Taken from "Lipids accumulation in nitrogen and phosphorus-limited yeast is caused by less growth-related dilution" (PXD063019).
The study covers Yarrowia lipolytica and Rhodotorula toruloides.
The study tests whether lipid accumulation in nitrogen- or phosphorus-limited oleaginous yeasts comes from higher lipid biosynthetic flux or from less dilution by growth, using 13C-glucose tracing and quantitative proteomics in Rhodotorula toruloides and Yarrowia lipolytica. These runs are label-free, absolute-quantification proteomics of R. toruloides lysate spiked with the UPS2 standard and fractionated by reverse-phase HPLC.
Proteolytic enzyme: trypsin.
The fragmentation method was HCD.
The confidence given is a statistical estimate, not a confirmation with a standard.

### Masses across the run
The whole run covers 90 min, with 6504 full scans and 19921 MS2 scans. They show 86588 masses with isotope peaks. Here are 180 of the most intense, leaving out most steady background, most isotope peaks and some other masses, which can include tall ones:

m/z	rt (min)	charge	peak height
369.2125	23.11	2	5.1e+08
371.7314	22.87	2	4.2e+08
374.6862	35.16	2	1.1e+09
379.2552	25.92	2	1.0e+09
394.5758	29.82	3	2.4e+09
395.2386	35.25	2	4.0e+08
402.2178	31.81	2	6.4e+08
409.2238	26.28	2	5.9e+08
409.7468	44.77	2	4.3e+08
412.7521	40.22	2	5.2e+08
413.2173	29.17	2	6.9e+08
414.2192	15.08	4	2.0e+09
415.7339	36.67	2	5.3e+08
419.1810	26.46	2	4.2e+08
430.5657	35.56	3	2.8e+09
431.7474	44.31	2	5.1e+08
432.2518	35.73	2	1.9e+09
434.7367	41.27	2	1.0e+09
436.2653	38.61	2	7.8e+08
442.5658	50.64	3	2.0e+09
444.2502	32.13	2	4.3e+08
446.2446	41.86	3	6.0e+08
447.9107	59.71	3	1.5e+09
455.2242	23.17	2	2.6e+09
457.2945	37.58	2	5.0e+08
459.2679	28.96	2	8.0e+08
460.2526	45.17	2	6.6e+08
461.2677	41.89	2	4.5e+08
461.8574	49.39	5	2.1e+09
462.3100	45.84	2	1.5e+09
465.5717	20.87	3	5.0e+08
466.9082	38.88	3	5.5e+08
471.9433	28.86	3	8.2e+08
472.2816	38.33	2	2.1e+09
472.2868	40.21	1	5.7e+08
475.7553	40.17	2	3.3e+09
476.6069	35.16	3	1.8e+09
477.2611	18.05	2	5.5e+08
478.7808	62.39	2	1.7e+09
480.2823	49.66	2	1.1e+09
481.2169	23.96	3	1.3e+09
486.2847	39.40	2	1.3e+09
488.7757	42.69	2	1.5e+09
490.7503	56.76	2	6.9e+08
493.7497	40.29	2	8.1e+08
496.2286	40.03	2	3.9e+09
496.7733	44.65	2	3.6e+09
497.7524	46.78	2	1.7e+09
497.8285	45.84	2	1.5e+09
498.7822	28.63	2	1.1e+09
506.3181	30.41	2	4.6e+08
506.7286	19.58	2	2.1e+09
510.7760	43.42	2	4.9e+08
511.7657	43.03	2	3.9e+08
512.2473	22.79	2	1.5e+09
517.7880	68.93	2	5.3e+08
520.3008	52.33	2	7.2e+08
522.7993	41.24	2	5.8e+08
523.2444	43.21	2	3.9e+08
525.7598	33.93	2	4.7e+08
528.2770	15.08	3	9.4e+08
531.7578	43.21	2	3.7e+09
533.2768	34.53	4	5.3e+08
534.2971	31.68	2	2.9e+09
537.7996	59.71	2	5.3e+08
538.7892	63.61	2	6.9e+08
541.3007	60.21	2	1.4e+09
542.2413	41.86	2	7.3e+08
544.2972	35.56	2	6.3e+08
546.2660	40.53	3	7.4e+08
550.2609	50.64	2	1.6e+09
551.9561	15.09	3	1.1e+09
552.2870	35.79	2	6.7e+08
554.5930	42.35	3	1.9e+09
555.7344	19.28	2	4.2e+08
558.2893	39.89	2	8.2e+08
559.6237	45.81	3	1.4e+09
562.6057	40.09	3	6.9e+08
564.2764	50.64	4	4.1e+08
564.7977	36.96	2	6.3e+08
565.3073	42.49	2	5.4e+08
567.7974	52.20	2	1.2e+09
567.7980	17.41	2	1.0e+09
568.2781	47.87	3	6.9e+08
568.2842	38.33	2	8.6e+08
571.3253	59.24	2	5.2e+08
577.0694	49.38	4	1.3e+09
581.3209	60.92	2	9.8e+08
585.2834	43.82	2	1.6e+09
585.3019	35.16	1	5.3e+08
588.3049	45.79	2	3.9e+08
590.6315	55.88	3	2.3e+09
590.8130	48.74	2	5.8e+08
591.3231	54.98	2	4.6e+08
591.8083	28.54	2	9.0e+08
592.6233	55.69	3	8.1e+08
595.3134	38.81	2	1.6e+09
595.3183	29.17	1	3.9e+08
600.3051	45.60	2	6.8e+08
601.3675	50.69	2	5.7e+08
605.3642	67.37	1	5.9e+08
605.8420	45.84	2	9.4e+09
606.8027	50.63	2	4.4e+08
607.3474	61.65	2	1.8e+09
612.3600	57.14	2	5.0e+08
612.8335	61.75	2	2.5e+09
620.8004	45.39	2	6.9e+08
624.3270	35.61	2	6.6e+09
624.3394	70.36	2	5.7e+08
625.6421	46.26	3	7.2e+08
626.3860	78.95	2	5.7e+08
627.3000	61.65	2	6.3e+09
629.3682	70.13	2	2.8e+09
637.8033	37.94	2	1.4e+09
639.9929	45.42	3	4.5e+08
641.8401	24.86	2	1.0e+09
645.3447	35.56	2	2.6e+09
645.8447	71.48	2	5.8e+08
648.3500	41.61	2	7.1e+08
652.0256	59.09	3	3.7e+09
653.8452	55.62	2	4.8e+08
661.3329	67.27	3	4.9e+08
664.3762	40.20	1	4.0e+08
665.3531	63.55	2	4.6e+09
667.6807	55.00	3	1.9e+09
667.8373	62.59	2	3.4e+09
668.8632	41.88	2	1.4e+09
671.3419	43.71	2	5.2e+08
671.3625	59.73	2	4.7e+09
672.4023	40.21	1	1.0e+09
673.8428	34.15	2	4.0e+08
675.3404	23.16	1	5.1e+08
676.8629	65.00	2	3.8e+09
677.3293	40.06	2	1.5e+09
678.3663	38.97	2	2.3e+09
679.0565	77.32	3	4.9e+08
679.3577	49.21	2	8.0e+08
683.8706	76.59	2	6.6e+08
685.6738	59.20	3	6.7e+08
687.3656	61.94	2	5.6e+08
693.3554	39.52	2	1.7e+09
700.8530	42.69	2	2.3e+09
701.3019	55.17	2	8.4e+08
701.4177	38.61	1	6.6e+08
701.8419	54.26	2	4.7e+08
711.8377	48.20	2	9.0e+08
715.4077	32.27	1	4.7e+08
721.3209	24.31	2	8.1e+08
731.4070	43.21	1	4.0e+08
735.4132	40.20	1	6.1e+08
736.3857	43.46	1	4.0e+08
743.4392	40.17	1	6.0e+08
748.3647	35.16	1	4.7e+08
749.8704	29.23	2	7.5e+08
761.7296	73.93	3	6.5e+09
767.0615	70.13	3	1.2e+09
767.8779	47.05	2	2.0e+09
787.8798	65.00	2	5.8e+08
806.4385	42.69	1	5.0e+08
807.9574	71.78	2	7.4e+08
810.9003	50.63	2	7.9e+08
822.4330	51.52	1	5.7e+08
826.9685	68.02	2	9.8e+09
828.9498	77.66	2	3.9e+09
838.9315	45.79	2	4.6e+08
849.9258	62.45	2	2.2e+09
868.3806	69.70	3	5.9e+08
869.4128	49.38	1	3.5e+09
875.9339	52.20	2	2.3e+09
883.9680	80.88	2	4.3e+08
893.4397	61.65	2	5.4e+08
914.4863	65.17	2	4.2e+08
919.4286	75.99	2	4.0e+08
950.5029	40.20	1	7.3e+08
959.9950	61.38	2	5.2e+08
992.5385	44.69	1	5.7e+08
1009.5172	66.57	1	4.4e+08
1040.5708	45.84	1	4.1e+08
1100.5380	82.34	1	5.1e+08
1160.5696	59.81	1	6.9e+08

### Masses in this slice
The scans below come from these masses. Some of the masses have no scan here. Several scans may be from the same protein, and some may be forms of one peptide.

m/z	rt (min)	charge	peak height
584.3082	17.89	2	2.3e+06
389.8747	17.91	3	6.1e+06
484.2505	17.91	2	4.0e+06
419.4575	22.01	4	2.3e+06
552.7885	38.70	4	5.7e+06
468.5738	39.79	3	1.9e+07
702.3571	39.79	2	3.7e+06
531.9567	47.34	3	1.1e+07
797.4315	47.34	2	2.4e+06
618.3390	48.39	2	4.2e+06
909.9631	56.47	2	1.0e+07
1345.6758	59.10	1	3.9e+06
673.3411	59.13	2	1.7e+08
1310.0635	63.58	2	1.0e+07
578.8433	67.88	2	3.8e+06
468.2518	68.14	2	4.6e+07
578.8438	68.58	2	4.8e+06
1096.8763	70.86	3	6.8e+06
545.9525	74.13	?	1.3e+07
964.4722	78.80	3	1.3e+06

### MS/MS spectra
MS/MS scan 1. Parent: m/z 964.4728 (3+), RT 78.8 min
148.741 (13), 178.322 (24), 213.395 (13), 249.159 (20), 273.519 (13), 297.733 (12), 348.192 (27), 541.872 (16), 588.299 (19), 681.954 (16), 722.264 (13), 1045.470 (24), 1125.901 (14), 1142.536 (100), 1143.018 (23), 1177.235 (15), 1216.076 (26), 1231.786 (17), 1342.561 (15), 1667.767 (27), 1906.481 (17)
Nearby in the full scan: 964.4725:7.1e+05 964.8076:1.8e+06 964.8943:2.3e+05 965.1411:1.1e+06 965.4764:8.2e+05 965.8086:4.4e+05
Top hit: YIALFPDGTFVPHTSSIPSDASPSEQK
P(correct): 60%
From: rRNA-processing protein EFG1 (AAT19DRAFT_16781, A0A2T0A4B6), if the peptide is right
Matched peaks: 588.299 is y(5), 1045.470 is y(10), 1667.767 is y(16), 1142.536 is y(22)++, 1216.076 is y(23)++ +F, 348.192 is b(3) +YIA, 249.159 is a(2)

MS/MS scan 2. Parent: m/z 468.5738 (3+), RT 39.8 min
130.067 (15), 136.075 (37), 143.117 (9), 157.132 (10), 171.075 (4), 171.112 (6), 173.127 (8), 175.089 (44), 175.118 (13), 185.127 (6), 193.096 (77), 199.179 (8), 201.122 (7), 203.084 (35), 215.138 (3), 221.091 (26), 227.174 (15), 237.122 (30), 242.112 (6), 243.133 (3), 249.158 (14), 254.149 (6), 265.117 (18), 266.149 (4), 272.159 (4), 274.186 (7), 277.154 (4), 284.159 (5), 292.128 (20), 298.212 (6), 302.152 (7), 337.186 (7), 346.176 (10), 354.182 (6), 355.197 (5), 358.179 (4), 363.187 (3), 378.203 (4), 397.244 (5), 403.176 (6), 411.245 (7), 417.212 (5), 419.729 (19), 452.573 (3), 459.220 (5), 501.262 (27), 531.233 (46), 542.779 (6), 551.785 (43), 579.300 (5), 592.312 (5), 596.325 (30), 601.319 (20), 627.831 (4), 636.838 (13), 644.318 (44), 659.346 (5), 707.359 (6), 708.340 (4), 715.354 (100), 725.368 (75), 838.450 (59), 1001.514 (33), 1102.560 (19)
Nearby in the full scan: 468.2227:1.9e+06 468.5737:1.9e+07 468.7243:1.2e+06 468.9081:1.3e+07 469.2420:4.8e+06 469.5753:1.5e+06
Top hit: MAVTYIEQGHVR
P(correct): 99%
From: U3 small nucleolar ribonucleoprotein protein IMP3 (FGENESH: predicted gene_5.254, A0A0K3CD76)
Matched peaks: 175.118 is y(1) +R, 274.186 is y(2) +V, 411.245 is y(3) +H, 596.325 is y(5) +QG, 725.368 is y(6) +E, 363.187 is y(6)++, 838.450 is y(7) +I, 419.729 is y(7)++, 1001.514 is y(8) +Y, 501.262 is y(8)++, 1102.560 is y(9) +T, 551.785 is y(9)++, 601.319 is y(10)++ +V, 636.838 is y(11)++ +A, 203.084 is b(2) +MA, 302.152 is b(3) +V, 579.300 is y(5)-NH3, 707.359 is y(6)-H2O, 708.340 is y(6)-NH3, 354.182 is y(6)-H2O++, 542.779 is y(9)-H2O++, 592.312 is y(10)-H2O++, 627.831 is y(11)-H2O++, 175.089 is a(2), 143.117 is internal-AV-CO, 171.112 is internal-AV, 173.127 is internal-VT-CO, 201.122 is internal-VT, 215.138 is internal-IE-CO, 237.122 is internal-TY-CO, 243.133 is internal-IE, 249.158 is internal-YI-CO, 254.149 is internal-AVT-H2O, 265.117 is internal-TY, 272.159 is internal-AVT, 277.154 is internal-YI, 378.203 is internal-TYI, 136.075 is imm. Y

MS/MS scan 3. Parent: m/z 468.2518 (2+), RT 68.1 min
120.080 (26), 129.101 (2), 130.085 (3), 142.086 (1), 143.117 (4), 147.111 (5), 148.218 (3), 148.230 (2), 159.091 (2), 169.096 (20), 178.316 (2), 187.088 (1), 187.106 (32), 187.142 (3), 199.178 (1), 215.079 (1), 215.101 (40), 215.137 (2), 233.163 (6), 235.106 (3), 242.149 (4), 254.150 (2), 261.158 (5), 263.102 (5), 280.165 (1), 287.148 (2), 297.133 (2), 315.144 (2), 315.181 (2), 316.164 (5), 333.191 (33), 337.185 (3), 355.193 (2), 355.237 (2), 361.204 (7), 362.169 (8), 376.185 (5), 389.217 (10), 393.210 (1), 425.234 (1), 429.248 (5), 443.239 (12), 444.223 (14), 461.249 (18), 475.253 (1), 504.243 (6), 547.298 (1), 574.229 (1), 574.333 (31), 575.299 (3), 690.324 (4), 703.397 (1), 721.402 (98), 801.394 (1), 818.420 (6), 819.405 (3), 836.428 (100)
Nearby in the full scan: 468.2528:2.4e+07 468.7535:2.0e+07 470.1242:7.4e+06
Top hit: VDFLQWK
P(correct): 99%
From: U3 small nucleolar ribonucleoprotein protein IMP3 (FGENESH: predicted gene_5.254, A0A0K3CD76)
Matched peaks: 147.111 is y(1) +K, 333.191 is y(2) +W, 461.249 is y(3) +Q, 574.333 is y(4) +L, 721.402 is y(5) +F, 361.204 is y(5)++, 836.428 is y(6) +D, 215.101 is b(2) +VD, 362.169 is b(3) +F, 475.253 is b(4) +L, 129.101 is y(1)-H2O, 130.085 is y(1)-NH3, 315.181 is y(2)-H2O, 316.164 is y(2)-NH3, 443.239 is y(3)-H2O, 444.223 is y(3)-NH3, 818.420 is y(6)-H2O, 819.405 is y(6)-NH3, 187.106 is a(2), 233.163 is internal-FL-CO, 235.106 is internal-DF-CO, 242.149 is internal-LQ, 261.158 is internal-FL, 263.102 is internal-DF, 287.148 is internal-QW-CO, 315.144 is internal-QW, 376.185 is internal-DFL, 389.217 is internal-FLQ, 504.243 is internal-DFLQ, 575.299 is internal-FLQW, 120.080 is imm. F, 159.091 is imm. W

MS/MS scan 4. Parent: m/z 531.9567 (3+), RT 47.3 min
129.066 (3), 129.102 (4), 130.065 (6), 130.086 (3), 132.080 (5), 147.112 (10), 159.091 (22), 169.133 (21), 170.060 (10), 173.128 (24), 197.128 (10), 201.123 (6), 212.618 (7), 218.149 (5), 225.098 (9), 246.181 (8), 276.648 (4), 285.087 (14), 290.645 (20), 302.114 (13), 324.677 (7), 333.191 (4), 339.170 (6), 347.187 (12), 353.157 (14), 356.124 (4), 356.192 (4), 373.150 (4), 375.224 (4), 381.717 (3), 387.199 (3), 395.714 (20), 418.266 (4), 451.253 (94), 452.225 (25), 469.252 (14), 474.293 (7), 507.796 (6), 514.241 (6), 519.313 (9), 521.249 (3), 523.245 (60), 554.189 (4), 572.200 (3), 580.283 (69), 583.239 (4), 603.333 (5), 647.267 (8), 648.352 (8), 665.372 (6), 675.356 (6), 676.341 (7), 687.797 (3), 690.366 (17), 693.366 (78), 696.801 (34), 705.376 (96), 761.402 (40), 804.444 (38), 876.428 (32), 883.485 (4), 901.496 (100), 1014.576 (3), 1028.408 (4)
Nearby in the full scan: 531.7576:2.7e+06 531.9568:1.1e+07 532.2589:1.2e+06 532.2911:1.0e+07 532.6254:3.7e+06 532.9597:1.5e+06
Top hit: SHQVQLPVGETSLAK
P(correct): 99%
From: BY PROTMAP: gi|472582658|gb|EMS20336.1| 3-methyl-2-oxobutanoate hydroxymethyltransferase [Rhodosporidium toruloides NP11] gi|647399021|emb|CDR43385.1| RHTO0S08e01156g1_1 [Rhodosporidium toruloides] (FGENESH: predicted gene_5.303, A0A0K3CEB1)
Matched peaks: 147.112 is y(1) +K, 218.149 is y(2) +A, 418.266 is y(4) +SL, 519.313 is y(5) +T, 648.352 is y(6) +E, 705.376 is y(7) +G, 804.444 is y(8) +V, 901.496 is y(9) +P, 451.253 is y(9)++, 1014.576 is y(10) +L, 507.796 is y(10)++, 225.098 is b(2) +SH, 353.157 is b(3) +Q, 452.225 is b(4) +V, 580.283 is b(5) +Q, 290.645 is b(5)++, 693.366 is b(6) +L, 347.187 is b(6)++, 395.714 is b(7)++ +P, 129.102 is y(1)-H2O, 130.086 is y(1)-NH3, 201.123 is y(2)-NH3, 883.485 is y(9)-H2O, 675.356 is b(6)-H2O, 676.341 is b(6)-NH3, 387.199 is b(7)-NH3++, 665.372 is a(6), 169.133 is internal-PV-CO, 197.128 is internal-PV, 356.192 is internal-QVQ
Probable second peptide in the scan: WDASEVEVK [z=2] - 246.181 is y(2), 302.114 is b(2), 373.150 is b(3), 375.224 is y(3), 474.293 is y(4), 603.333 is y(5), 690.366 is y(6), 761.402 is y(7), 876.428 is y(8)

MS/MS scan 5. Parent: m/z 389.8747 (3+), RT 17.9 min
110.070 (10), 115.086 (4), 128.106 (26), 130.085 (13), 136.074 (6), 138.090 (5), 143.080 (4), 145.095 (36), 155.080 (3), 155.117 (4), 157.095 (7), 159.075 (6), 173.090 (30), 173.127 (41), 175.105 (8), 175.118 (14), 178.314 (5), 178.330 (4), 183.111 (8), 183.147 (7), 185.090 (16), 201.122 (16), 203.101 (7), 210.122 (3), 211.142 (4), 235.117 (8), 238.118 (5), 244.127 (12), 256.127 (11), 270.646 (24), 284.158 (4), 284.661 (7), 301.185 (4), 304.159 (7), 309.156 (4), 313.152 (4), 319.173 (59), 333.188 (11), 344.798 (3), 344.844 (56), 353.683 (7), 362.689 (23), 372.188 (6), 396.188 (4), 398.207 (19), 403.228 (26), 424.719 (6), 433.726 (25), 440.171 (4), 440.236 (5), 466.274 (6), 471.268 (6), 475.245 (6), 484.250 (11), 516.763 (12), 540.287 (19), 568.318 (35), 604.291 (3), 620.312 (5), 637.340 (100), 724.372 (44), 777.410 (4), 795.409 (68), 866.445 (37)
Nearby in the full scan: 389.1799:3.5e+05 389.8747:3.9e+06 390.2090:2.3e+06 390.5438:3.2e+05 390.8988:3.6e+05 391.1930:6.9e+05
Top hit: VTTAASPHVER
P(correct): 99%
From: RHTO0S06e07778g2_1 (RHTO0S_06e07778g, A0A061AW83)
Matched peaks: 175.118 is y(1) +R, 304.159 is y(2) +E, 403.228 is y(3) +V, 540.287 is y(4) +H, 270.646 is y(4)++, 637.340 is y(5) +P, 319.173 is y(5)++, 724.372 is y(6) +S, 362.689 is y(6)++, 795.409 is y(7) +A, 398.207 is y(7)++, 866.445 is y(8) +A, 433.726 is y(8)++, 484.250 is y(9)++ +T, 201.122 is b(2) +VT, 620.312 is y(5)-NH3, 353.683 is y(6)-H2O++, 424.719 is y(8)-H2O++, 475.245 is y(9)-H2O++, 183.111 is b(2)-H2O, 284.158 is b(3)-H2O, 173.127 is a(2), 115.086 is internal-AA-CO, 143.080 is internal-AA, 145.095 is internal-TA-CO, 155.080 is internal-TA-H2O, 157.095 is internal-SP-CO, 159.075 is internal-AS, 173.090 is internal-TA, 185.090 is internal-SP, 203.101 is internal-TT, 235.117 is internal-PH, 238.118 is internal-ASP-H2O, 244.127 is internal-TAA, 256.127 is internal-ASP, 110.070 is imm. H

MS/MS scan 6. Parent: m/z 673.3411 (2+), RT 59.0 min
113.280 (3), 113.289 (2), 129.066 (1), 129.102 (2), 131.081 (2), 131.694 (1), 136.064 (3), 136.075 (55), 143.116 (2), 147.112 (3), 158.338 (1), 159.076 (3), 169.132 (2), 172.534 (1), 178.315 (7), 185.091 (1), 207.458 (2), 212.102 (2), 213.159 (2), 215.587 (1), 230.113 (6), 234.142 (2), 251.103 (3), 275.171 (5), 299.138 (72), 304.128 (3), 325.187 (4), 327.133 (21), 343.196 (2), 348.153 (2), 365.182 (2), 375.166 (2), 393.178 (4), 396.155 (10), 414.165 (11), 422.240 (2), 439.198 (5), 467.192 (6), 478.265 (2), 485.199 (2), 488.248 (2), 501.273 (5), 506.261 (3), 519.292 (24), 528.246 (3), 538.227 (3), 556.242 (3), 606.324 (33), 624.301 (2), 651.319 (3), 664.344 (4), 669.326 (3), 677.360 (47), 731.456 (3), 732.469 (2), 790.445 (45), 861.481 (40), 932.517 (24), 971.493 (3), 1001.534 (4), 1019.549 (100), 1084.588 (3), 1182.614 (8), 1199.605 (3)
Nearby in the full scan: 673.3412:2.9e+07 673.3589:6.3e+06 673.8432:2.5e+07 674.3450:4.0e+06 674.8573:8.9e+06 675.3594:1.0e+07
Top hit: YYSAALASPFGAK
P(correct): 99%
From: RHTO0S06e07778g2_1 (RHTO0S_06e07778g, A0A061AW83)
Matched peaks: 147.112 is y(1) +K, 275.171 is y(3) +GA, 422.240 is y(4) +F, 519.292 is y(5) +P, 606.324 is y(6) +S, 677.360 is y(7) +A, 790.445 is y(8) +L, 861.481 is y(9) +A, 932.517 is y(10) +A, 1019.549 is y(11) +S, 1182.614 is y(12) +Y, 327.133 is b(2) +YY, 414.165 is b(3) +S, 485.199 is b(4) +A, 556.242 is b(5) +A, 669.326 is b(6) +L, 129.102 is y(1)-H2O, 1001.534 is y(11)-H2O, 501.273 is y(11)-H2O++, 396.155 is b(3)-H2O, 467.192 is b(4)-H2O, 538.227 is b(5)-H2O, 651.319 is b(6)-H2O, 299.138 is a(2), 528.246 is a(5), 129.066 is internal-GA, 131.081 is internal-SA-CO, 159.076 is internal-SA, 185.091 is internal-SP, 212.102 is internal-SAA-H2O, 230.113 is internal-SAA, 251.103 is internal-YS, 343.196 is internal-SAAL, 393.178 is internal-YSAA, 136.075 is imm. Y

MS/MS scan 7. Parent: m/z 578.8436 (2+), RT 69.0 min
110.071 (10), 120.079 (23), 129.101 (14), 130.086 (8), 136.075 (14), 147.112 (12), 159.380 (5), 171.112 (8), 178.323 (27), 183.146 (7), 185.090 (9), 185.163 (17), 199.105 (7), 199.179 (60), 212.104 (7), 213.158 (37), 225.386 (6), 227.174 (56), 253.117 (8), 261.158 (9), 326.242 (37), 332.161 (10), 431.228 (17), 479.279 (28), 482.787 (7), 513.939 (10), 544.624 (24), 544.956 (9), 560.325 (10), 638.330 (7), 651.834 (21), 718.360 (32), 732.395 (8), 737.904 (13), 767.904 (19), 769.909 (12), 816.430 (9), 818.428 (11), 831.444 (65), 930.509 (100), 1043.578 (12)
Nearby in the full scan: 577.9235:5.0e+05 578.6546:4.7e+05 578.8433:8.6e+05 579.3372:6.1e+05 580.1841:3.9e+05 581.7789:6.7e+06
Top hit: LLVLEEELAK
P(correct): 99%
From: rRNA-processing protein EFG1 (AAT19DRAFT_16781, A0A2T0A4B6)
Matched peaks: 147.112 is y(1) +K, 718.360 is y(6), 831.444 is y(7) +L, 930.509 is y(8) +V, 227.174 is b(2) +LL, 326.242 is b(3) +V, 129.101 is y(1)-H2O, 130.086 is y(1)-NH3, 199.179 is a(2), 185.163 is internal-LV-CO, 213.158 is internal-LV

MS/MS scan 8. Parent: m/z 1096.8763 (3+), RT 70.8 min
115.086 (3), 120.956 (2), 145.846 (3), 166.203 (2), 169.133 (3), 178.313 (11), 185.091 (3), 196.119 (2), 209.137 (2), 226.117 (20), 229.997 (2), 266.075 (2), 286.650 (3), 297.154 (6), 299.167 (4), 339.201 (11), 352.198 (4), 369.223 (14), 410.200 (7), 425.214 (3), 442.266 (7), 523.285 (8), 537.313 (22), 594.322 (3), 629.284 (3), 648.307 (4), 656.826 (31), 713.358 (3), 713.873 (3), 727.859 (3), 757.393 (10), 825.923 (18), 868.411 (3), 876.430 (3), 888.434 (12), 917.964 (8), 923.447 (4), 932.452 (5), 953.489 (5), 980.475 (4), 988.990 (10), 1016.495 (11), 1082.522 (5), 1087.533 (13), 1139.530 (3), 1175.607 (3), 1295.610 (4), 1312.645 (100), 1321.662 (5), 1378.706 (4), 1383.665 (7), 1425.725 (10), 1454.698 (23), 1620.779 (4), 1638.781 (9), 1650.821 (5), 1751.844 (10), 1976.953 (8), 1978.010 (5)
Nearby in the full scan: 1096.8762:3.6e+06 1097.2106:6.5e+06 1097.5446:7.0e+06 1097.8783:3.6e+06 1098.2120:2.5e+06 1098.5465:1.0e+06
Top hit: SASSNSLGQLHGPFAPSPQLPQAQMGYPAPPR
P(correct): 90%
From: Uncharacterized protein (AAT19DRAFT_9327, A0A2T0A1U9)
Matched peaks: 369.223 is y(3) +PPR, 537.313 is y(5) +PA, 757.393 is y(7) +GY, 888.434 is y(8) +M, 1016.495 is y(9) +Q, 1087.533 is y(10) +A, 1312.645 is y(12) +PQ, 656.826 is y(12)++, 1425.725 is y(13) +L, 713.358 is y(13)++, 1650.821 is y(15) +PQ, 825.923 is y(15)++, 917.964 is y(17)++ +PS, 953.489 is y(18)++ +A, 1321.662 is y(25)++, 1082.522 is b(11), 1139.530 is b(12) +G, 1383.665 is b(14) +PF, 1454.698 is b(15) +A, 727.859 is b(15)++, 1638.781 is b(17) +PS, 868.411 is b(18)++ +P, 932.452 is b(19)++ +Q, 1976.953 is b(20) +L, 988.990 is b(20)++, 352.198 is y(3)-NH3, 1295.610 is y(12)-NH3, 648.307 is y(12)-NH3++, 629.284 is b(7)-H2O, 1620.779 is b(17)-H2O, 923.447 is b(19)-H2O++, 980.475 is b(20)-NH3++, 185.091 is internal-PS, 226.117 is internal-PQ, 297.154 is internal-PQA, 339.201 is internal-PQL, 410.200 is internal-PSPQ, 425.214 is internal-PQAQ, 523.285 is internal-PSPQL

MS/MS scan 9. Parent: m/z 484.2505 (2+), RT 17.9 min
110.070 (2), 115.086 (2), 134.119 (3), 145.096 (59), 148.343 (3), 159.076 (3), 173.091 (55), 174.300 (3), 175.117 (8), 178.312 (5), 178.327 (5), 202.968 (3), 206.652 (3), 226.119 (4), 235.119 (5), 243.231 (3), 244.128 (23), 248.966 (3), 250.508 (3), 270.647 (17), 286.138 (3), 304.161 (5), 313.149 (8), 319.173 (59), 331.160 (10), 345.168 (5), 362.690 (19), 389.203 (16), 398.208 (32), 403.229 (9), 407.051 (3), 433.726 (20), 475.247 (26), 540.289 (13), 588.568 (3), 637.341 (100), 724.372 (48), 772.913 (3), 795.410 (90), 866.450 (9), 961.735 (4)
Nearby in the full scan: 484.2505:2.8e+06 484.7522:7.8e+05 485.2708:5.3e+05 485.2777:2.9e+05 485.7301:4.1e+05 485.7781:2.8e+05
Against scan 5, this peptide measures about 200.12 Da lighter. The two peak together, so the shorter may have broken off the longer in the ion source. Shared peaks include that scan's y(5), y(5)++, y(6), y(6)++, y(7), y(7)++, y(8) and y(8)++.
Top hit: TAASPHVER
P(correct): 99%
From: RHTO0S06e07778g2_1 (RHTO0S_06e07778g, A0A061AW83)
Matched peaks: 175.117 is y(1) +R, 304.161 is y(2) +E, 403.229 is y(3) +V, 540.289 is y(4) +H, 270.647 is y(4)++, 637.341 is y(5) +P, 319.173 is y(5)++, 724.372 is y(6) +S, 362.690 is y(6)++, 795.410 is y(7) +A, 398.208 is y(7)++, 866.450 is y(8) +A, 433.726 is y(8)++, 173.091 is b(2) +TA, 244.128 is b(3) +A, 331.160 is b(4) +S, 389.203 is y(7)-H2O++, 226.119 is b(3)-H2O, 313.149 is b(4)-H2O, 145.096 is a(2), 475.247 is p-H2O++, 159.076 is internal-AS, 235.119 is internal-PH, 110.070 is imm. H

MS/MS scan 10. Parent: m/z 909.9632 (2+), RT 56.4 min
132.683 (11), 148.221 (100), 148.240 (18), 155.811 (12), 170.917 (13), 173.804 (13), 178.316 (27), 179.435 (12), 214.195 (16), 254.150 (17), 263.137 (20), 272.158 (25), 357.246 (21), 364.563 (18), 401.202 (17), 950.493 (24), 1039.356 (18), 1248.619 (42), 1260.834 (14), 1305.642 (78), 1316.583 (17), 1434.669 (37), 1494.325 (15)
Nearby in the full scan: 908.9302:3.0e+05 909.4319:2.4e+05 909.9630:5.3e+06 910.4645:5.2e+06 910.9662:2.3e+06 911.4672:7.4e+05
Top hit: IASIEGPSNGSAEVNFVK
P(correct): 90%
From: RHTO0S06e07778g2_1 (RHTO0S_06e07778g, A0A061AW83)
Matched peaks: 950.493 is y(9), 1248.619 is y(12) +PSN, 1305.642 is y(13) +G, 272.158 is b(3) +IAS, 254.150 is b(3)-H2O, 401.202 is internal-ASIE

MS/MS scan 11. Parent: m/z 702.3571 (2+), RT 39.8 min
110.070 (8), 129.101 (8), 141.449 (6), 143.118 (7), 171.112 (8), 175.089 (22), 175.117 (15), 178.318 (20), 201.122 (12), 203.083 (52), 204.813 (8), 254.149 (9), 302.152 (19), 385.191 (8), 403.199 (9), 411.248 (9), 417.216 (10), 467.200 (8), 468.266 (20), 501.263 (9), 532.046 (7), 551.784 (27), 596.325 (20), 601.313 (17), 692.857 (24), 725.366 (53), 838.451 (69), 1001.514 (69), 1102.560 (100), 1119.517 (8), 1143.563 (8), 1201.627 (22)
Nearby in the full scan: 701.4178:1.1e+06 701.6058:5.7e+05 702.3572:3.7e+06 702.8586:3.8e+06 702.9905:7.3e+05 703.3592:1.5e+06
The same neutral mass as scan 2, at another charge and at about the same time. The peaks in common include scan 2's y(5), y(6), y(7), y(8), y(8)++, y(9), y(9)++ and y(10)++.
Top hit: MAVTYIEQGHVR
P(correct): 99%
From: U3 small nucleolar ribonucleoprotein protein IMP3 (FGENESH: predicted gene_5.254, A0A0K3CD76)
Matched peaks: 175.117 is y(1) +R, 411.248 is y(3) +HV, 468.266 is y(4) +G, 596.325 is y(5) +Q, 725.366 is y(6) +E, 838.451 is y(7) +I, 1001.514 is y(8) +Y, 501.263 is y(8)++, 1102.560 is y(9) +T, 551.784 is y(9)++, 1201.627 is y(10) +V, 601.313 is y(10)++, 203.083 is b(2) +MA, 302.152 is b(3) +V, 403.199 is b(4) +T, 385.191 is b(4)-H2O, 175.089 is a(2), 143.118 is internal-AV-CO, 171.112 is internal-AV, 201.122 is internal-VT, 110.070 is imm. H

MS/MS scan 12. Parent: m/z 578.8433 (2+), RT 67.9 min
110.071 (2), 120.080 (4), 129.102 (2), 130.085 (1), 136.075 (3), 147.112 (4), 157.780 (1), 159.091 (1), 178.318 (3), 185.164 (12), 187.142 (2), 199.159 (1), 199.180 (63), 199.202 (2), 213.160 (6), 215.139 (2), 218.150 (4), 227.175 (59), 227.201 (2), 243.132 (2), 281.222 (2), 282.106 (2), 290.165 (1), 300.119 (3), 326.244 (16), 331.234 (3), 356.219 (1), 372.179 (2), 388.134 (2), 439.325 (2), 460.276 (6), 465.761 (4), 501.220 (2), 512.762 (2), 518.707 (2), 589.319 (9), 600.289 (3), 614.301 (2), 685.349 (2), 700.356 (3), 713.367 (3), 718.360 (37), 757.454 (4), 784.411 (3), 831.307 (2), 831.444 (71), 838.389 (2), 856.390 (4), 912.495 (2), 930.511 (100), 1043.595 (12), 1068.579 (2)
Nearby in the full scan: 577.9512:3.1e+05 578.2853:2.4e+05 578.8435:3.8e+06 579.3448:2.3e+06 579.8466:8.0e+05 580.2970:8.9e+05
Same precursor as scan 7. The peaks in common include scan 7's b(2), b(3), y(1), y(6), y(7) and y(8).
Top hit: LLVLEEELAK
P(correct): 99%
From: rRNA-processing protein EFG1 (AAT19DRAFT_16781, A0A2T0A4B6)
Matched peaks: 147.112 is y(1) +K, 218.150 is y(2) +A, 331.234 is y(3) +L, 460.276 is y(4) +E, 589.319 is y(5) +E, 718.360 is y(6) +E, 831.444 is y(7) +L, 930.511 is y(8) +V, 465.761 is y(8)++, 1043.595 is y(9) +L, 227.175 is b(2) +LL, 326.244 is b(3) +V, 439.325 is b(4) +L, 129.102 is y(1)-H2O, 130.085 is y(1)-NH3, 700.356 is y(6)-H2O, 912.495 is y(8)-H2O, 199.180 is a(2), 185.164 is internal-LV-CO, 213.160 is internal-LV, 215.139 is internal-LE-CO, 243.132 is internal-LE, 372.179 is internal-LEE, 388.134 is internal-EEE, 501.220 is internal-LEEE

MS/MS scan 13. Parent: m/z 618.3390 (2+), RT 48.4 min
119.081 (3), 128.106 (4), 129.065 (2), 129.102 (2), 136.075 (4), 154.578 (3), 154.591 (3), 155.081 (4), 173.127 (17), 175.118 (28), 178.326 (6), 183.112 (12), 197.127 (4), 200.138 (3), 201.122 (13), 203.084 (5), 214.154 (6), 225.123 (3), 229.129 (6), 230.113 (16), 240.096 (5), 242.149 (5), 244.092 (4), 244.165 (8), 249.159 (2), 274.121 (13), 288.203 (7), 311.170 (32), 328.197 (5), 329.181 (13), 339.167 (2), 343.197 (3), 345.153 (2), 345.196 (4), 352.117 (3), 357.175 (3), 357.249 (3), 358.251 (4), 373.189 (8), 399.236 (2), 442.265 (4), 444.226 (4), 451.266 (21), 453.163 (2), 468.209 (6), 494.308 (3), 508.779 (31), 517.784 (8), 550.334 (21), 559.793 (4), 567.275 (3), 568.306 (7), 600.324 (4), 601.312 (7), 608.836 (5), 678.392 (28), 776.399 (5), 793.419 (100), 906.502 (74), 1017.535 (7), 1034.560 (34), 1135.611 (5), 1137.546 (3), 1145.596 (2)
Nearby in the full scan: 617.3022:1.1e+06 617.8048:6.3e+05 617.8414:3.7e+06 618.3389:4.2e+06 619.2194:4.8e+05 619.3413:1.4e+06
Top hit: VTQLDQVYIR via the M+1 peak
P(correct): 90%
From: Fungal specific actin related protein (Rt10032_c20g6401, A0A511KS95)
Matched peaks: 175.118 is y(1) +R, 288.203 is y(2) +I, 451.266 is y(3) +Y, 550.334 is y(4) +V, 678.392 is y(5) +Q, 793.419 is y(6) +D, 906.502 is y(7) +L, 1034.560 is y(8) +Q, 517.784 is y(8)++, 1135.611 is y(9) +T, 568.306 is y(9)++, 201.122 is b(2) +VT, 329.181 is b(3) +Q, 442.265 is b(4) +L, 776.399 is y(6)-NH3, 1017.535 is y(8)-NH3, 508.779 is y(8)-H2O++, 559.793 is y(9)-NH3++, 183.112 is b(2)-H2O, 311.170 is b(3)-H2O, 173.127 is a(2), 608.836 is p-H2O++, 214.154 is internal-QL-CO, 230.113 is internal-TQ, 242.149 is internal-QL, 244.092 is internal-DQ, 343.197 is internal-TQL, 357.175 is internal-QLD, 136.075 is imm. Y

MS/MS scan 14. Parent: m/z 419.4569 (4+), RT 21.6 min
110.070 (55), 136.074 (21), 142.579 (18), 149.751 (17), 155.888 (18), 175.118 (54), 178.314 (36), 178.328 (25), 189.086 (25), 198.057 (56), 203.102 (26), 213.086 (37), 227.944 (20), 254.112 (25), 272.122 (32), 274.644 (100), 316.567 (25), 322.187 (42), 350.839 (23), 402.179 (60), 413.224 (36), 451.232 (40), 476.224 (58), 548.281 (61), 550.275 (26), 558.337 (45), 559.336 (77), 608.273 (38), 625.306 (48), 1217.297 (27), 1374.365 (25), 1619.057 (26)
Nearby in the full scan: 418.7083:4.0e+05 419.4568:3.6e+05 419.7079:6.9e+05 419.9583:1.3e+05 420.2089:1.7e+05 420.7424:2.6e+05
Top hit: QRQPDVHEHPEFR
P(correct): 99%
From: BY PROTMAP: gi|472584465|gb|EMS22059.1| apoptosis regulator [Rhodosporidium toruloides NP11] gi|647395195|emb|CDR36437.1| RHTO0S02e02102g1_1 [Rhodosporidium toruloides] (FGENESH: predicted gene_17.145, A0A0K3CVT2)
Matched peaks: 175.118 is y(1) +R, 322.187 is y(2) +F, 451.232 is y(3) +E, 548.281 is y(4) +P, 274.644 is y(4)++, 476.224 is y(7)++ +HEH, 350.839 is y(8)+++ +V, 413.224 is b(3) +QRQ, 625.306 is b(5) +PD, 608.273 is b(5)-NH3, 213.086 is internal-PD, 110.070 is imm. H

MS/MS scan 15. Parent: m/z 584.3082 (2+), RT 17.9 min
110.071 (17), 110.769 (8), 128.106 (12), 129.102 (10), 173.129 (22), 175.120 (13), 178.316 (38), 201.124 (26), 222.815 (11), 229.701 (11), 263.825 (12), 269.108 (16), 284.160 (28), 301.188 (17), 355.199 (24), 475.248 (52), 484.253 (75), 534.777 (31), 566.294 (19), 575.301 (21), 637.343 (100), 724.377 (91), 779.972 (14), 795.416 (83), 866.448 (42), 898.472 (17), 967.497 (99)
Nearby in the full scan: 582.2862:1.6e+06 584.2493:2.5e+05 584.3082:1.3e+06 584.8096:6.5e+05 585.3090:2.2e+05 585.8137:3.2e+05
The same neutral mass as scan 5, in a different charge state and at about the same time. The peaks in common include scan 5's b(2), y(1), y(5), y(6), y(7), y(8) and y(9)++.
Top hit: VTTAASPHVER
P(correct): 99%
From: RHTO0S06e07778g2_1 (RHTO0S_06e07778g, A0A061AW83)
Matched peaks: 175.120 is y(1) +R, 637.343 is y(5), 724.377 is y(6) +S, 795.416 is y(7) +A, 866.448 is y(8) +A, 967.497 is y(9) +T, 484.253 is y(9)++, 534.777 is y(10)++ +T, 201.124 is b(2) +VT, 475.248 is y(9)-H2O++, 284.160 is b(3)-H2O, 355.199 is b(4)-H2O, 173.129 is a(2), 575.301 is p-H2O++, 110.071 is imm. H

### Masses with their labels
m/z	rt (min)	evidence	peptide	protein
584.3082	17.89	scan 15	VTTAASPHVER	RHTO0S06e07778g2_1 (A0A061AW83)
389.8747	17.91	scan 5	VTTAASPHVER	RHTO0S06e07778g2_1 (A0A061AW83)
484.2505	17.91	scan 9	TAASPHVER	RHTO0S06e07778g2_1 (A0A061AW83)
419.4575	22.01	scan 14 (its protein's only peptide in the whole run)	QRQPDVHEHPEFR	BY PROTMAP: gi|472584465|gb|EMS22059.1| apoptosis regulator [Rhodosporidium toruloides NP11] gi|647395195|emb|CDR36437.1| RHTO0S02e02102g1_1 [Rhodosporidium toruloides] (A0A0K3CVT2) (rests on one peptide)
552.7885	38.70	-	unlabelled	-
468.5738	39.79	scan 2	MAVTYIEQGHVR	U3 small nucleolar ribonucleoprotein protein IMP3 (A0A0K3CD76)
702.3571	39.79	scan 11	MAVTYIEQGHVR	U3 small nucleolar ribonucleoprotein protein IMP3 (A0A0K3CD76)
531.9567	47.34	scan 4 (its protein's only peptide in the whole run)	SHQVQLPVGETSLAK	BY PROTMAP: gi|472582658|gb|EMS20336.1| 3-methyl-2-oxobutanoate hydroxymethyltransferase [Rhodosporidium toruloides NP11] gi|647399021|emb|CDR43385.1| RHTO0S08e01156g1_1 [Rhodosporidium toruloides] (A0A0K3CEB1) (rests on one peptide)
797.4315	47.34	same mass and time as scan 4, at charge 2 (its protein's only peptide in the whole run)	SHQVQLPVGETSLAK	BY PROTMAP: gi|472582658|gb|EMS20336.1| 3-methyl-2-oxobutanoate hydroxymethyltransferase [Rhodosporidium toruloides NP11] gi|647399021|emb|CDR43385.1| RHTO0S08e01156g1_1 [Rhodosporidium toruloides] (A0A0K3CEB1) (rests on one peptide)
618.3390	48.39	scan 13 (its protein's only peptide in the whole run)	VTQLDQVYIR via the M+1 peak	Fungal specific actin related protein (A0A511KS95) (rests on one peptide)
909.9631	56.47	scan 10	IASIEGPSNGSAEVNFVK	RHTO0S06e07778g2_1 (A0A061AW83)
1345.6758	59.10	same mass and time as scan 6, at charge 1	YYSAALASPFGAK	RHTO0S06e07778g2_1 (A0A061AW83)
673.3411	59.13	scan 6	YYSAALASPFGAK	RHTO0S06e07778g2_1 (A0A061AW83)
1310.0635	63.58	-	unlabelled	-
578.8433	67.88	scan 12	LLVLEEELAK	rRNA-processing protein EFG1 (A0A2T0A4B6)
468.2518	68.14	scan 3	VDFLQWK	U3 small nucleolar ribonucleoprotein protein IMP3 (A0A0K3CD76)
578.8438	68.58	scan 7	LLVLEEELAK	rRNA-processing protein EFG1 (A0A2T0A4B6)
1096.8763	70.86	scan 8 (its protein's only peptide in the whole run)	SASSNSLGQLHGPFAPSPQLPQAQMGYPAPPR	Uncharacterized protein (A0A2T0A1U9) (rests on one peptide)
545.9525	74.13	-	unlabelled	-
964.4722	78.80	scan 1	YIALFPDGTFVPHTSSIPSDASPSEQK (uncertain)	rRNA-processing protein EFG1 (A0A2T0A4B6), if the peptide is right

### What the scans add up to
- Scans 2, 3 and 11: 2 peptides of U3 small nucleolar ribonucleoprotein protein IMP3 (FGENESH: predicted gene_5.254, A0A0K3CD76). These scans cover residues 15-21 and 149-160 of its 227 residues.
- Scans 5, 6, 9, 10 and 15: 4 peptides of RHTO0S06e07778g2_1 (RHTO0S_06e07778g, A0A061AW83). These scans cover residues 37-54, 158-168 and 196-208 of its 293 residues.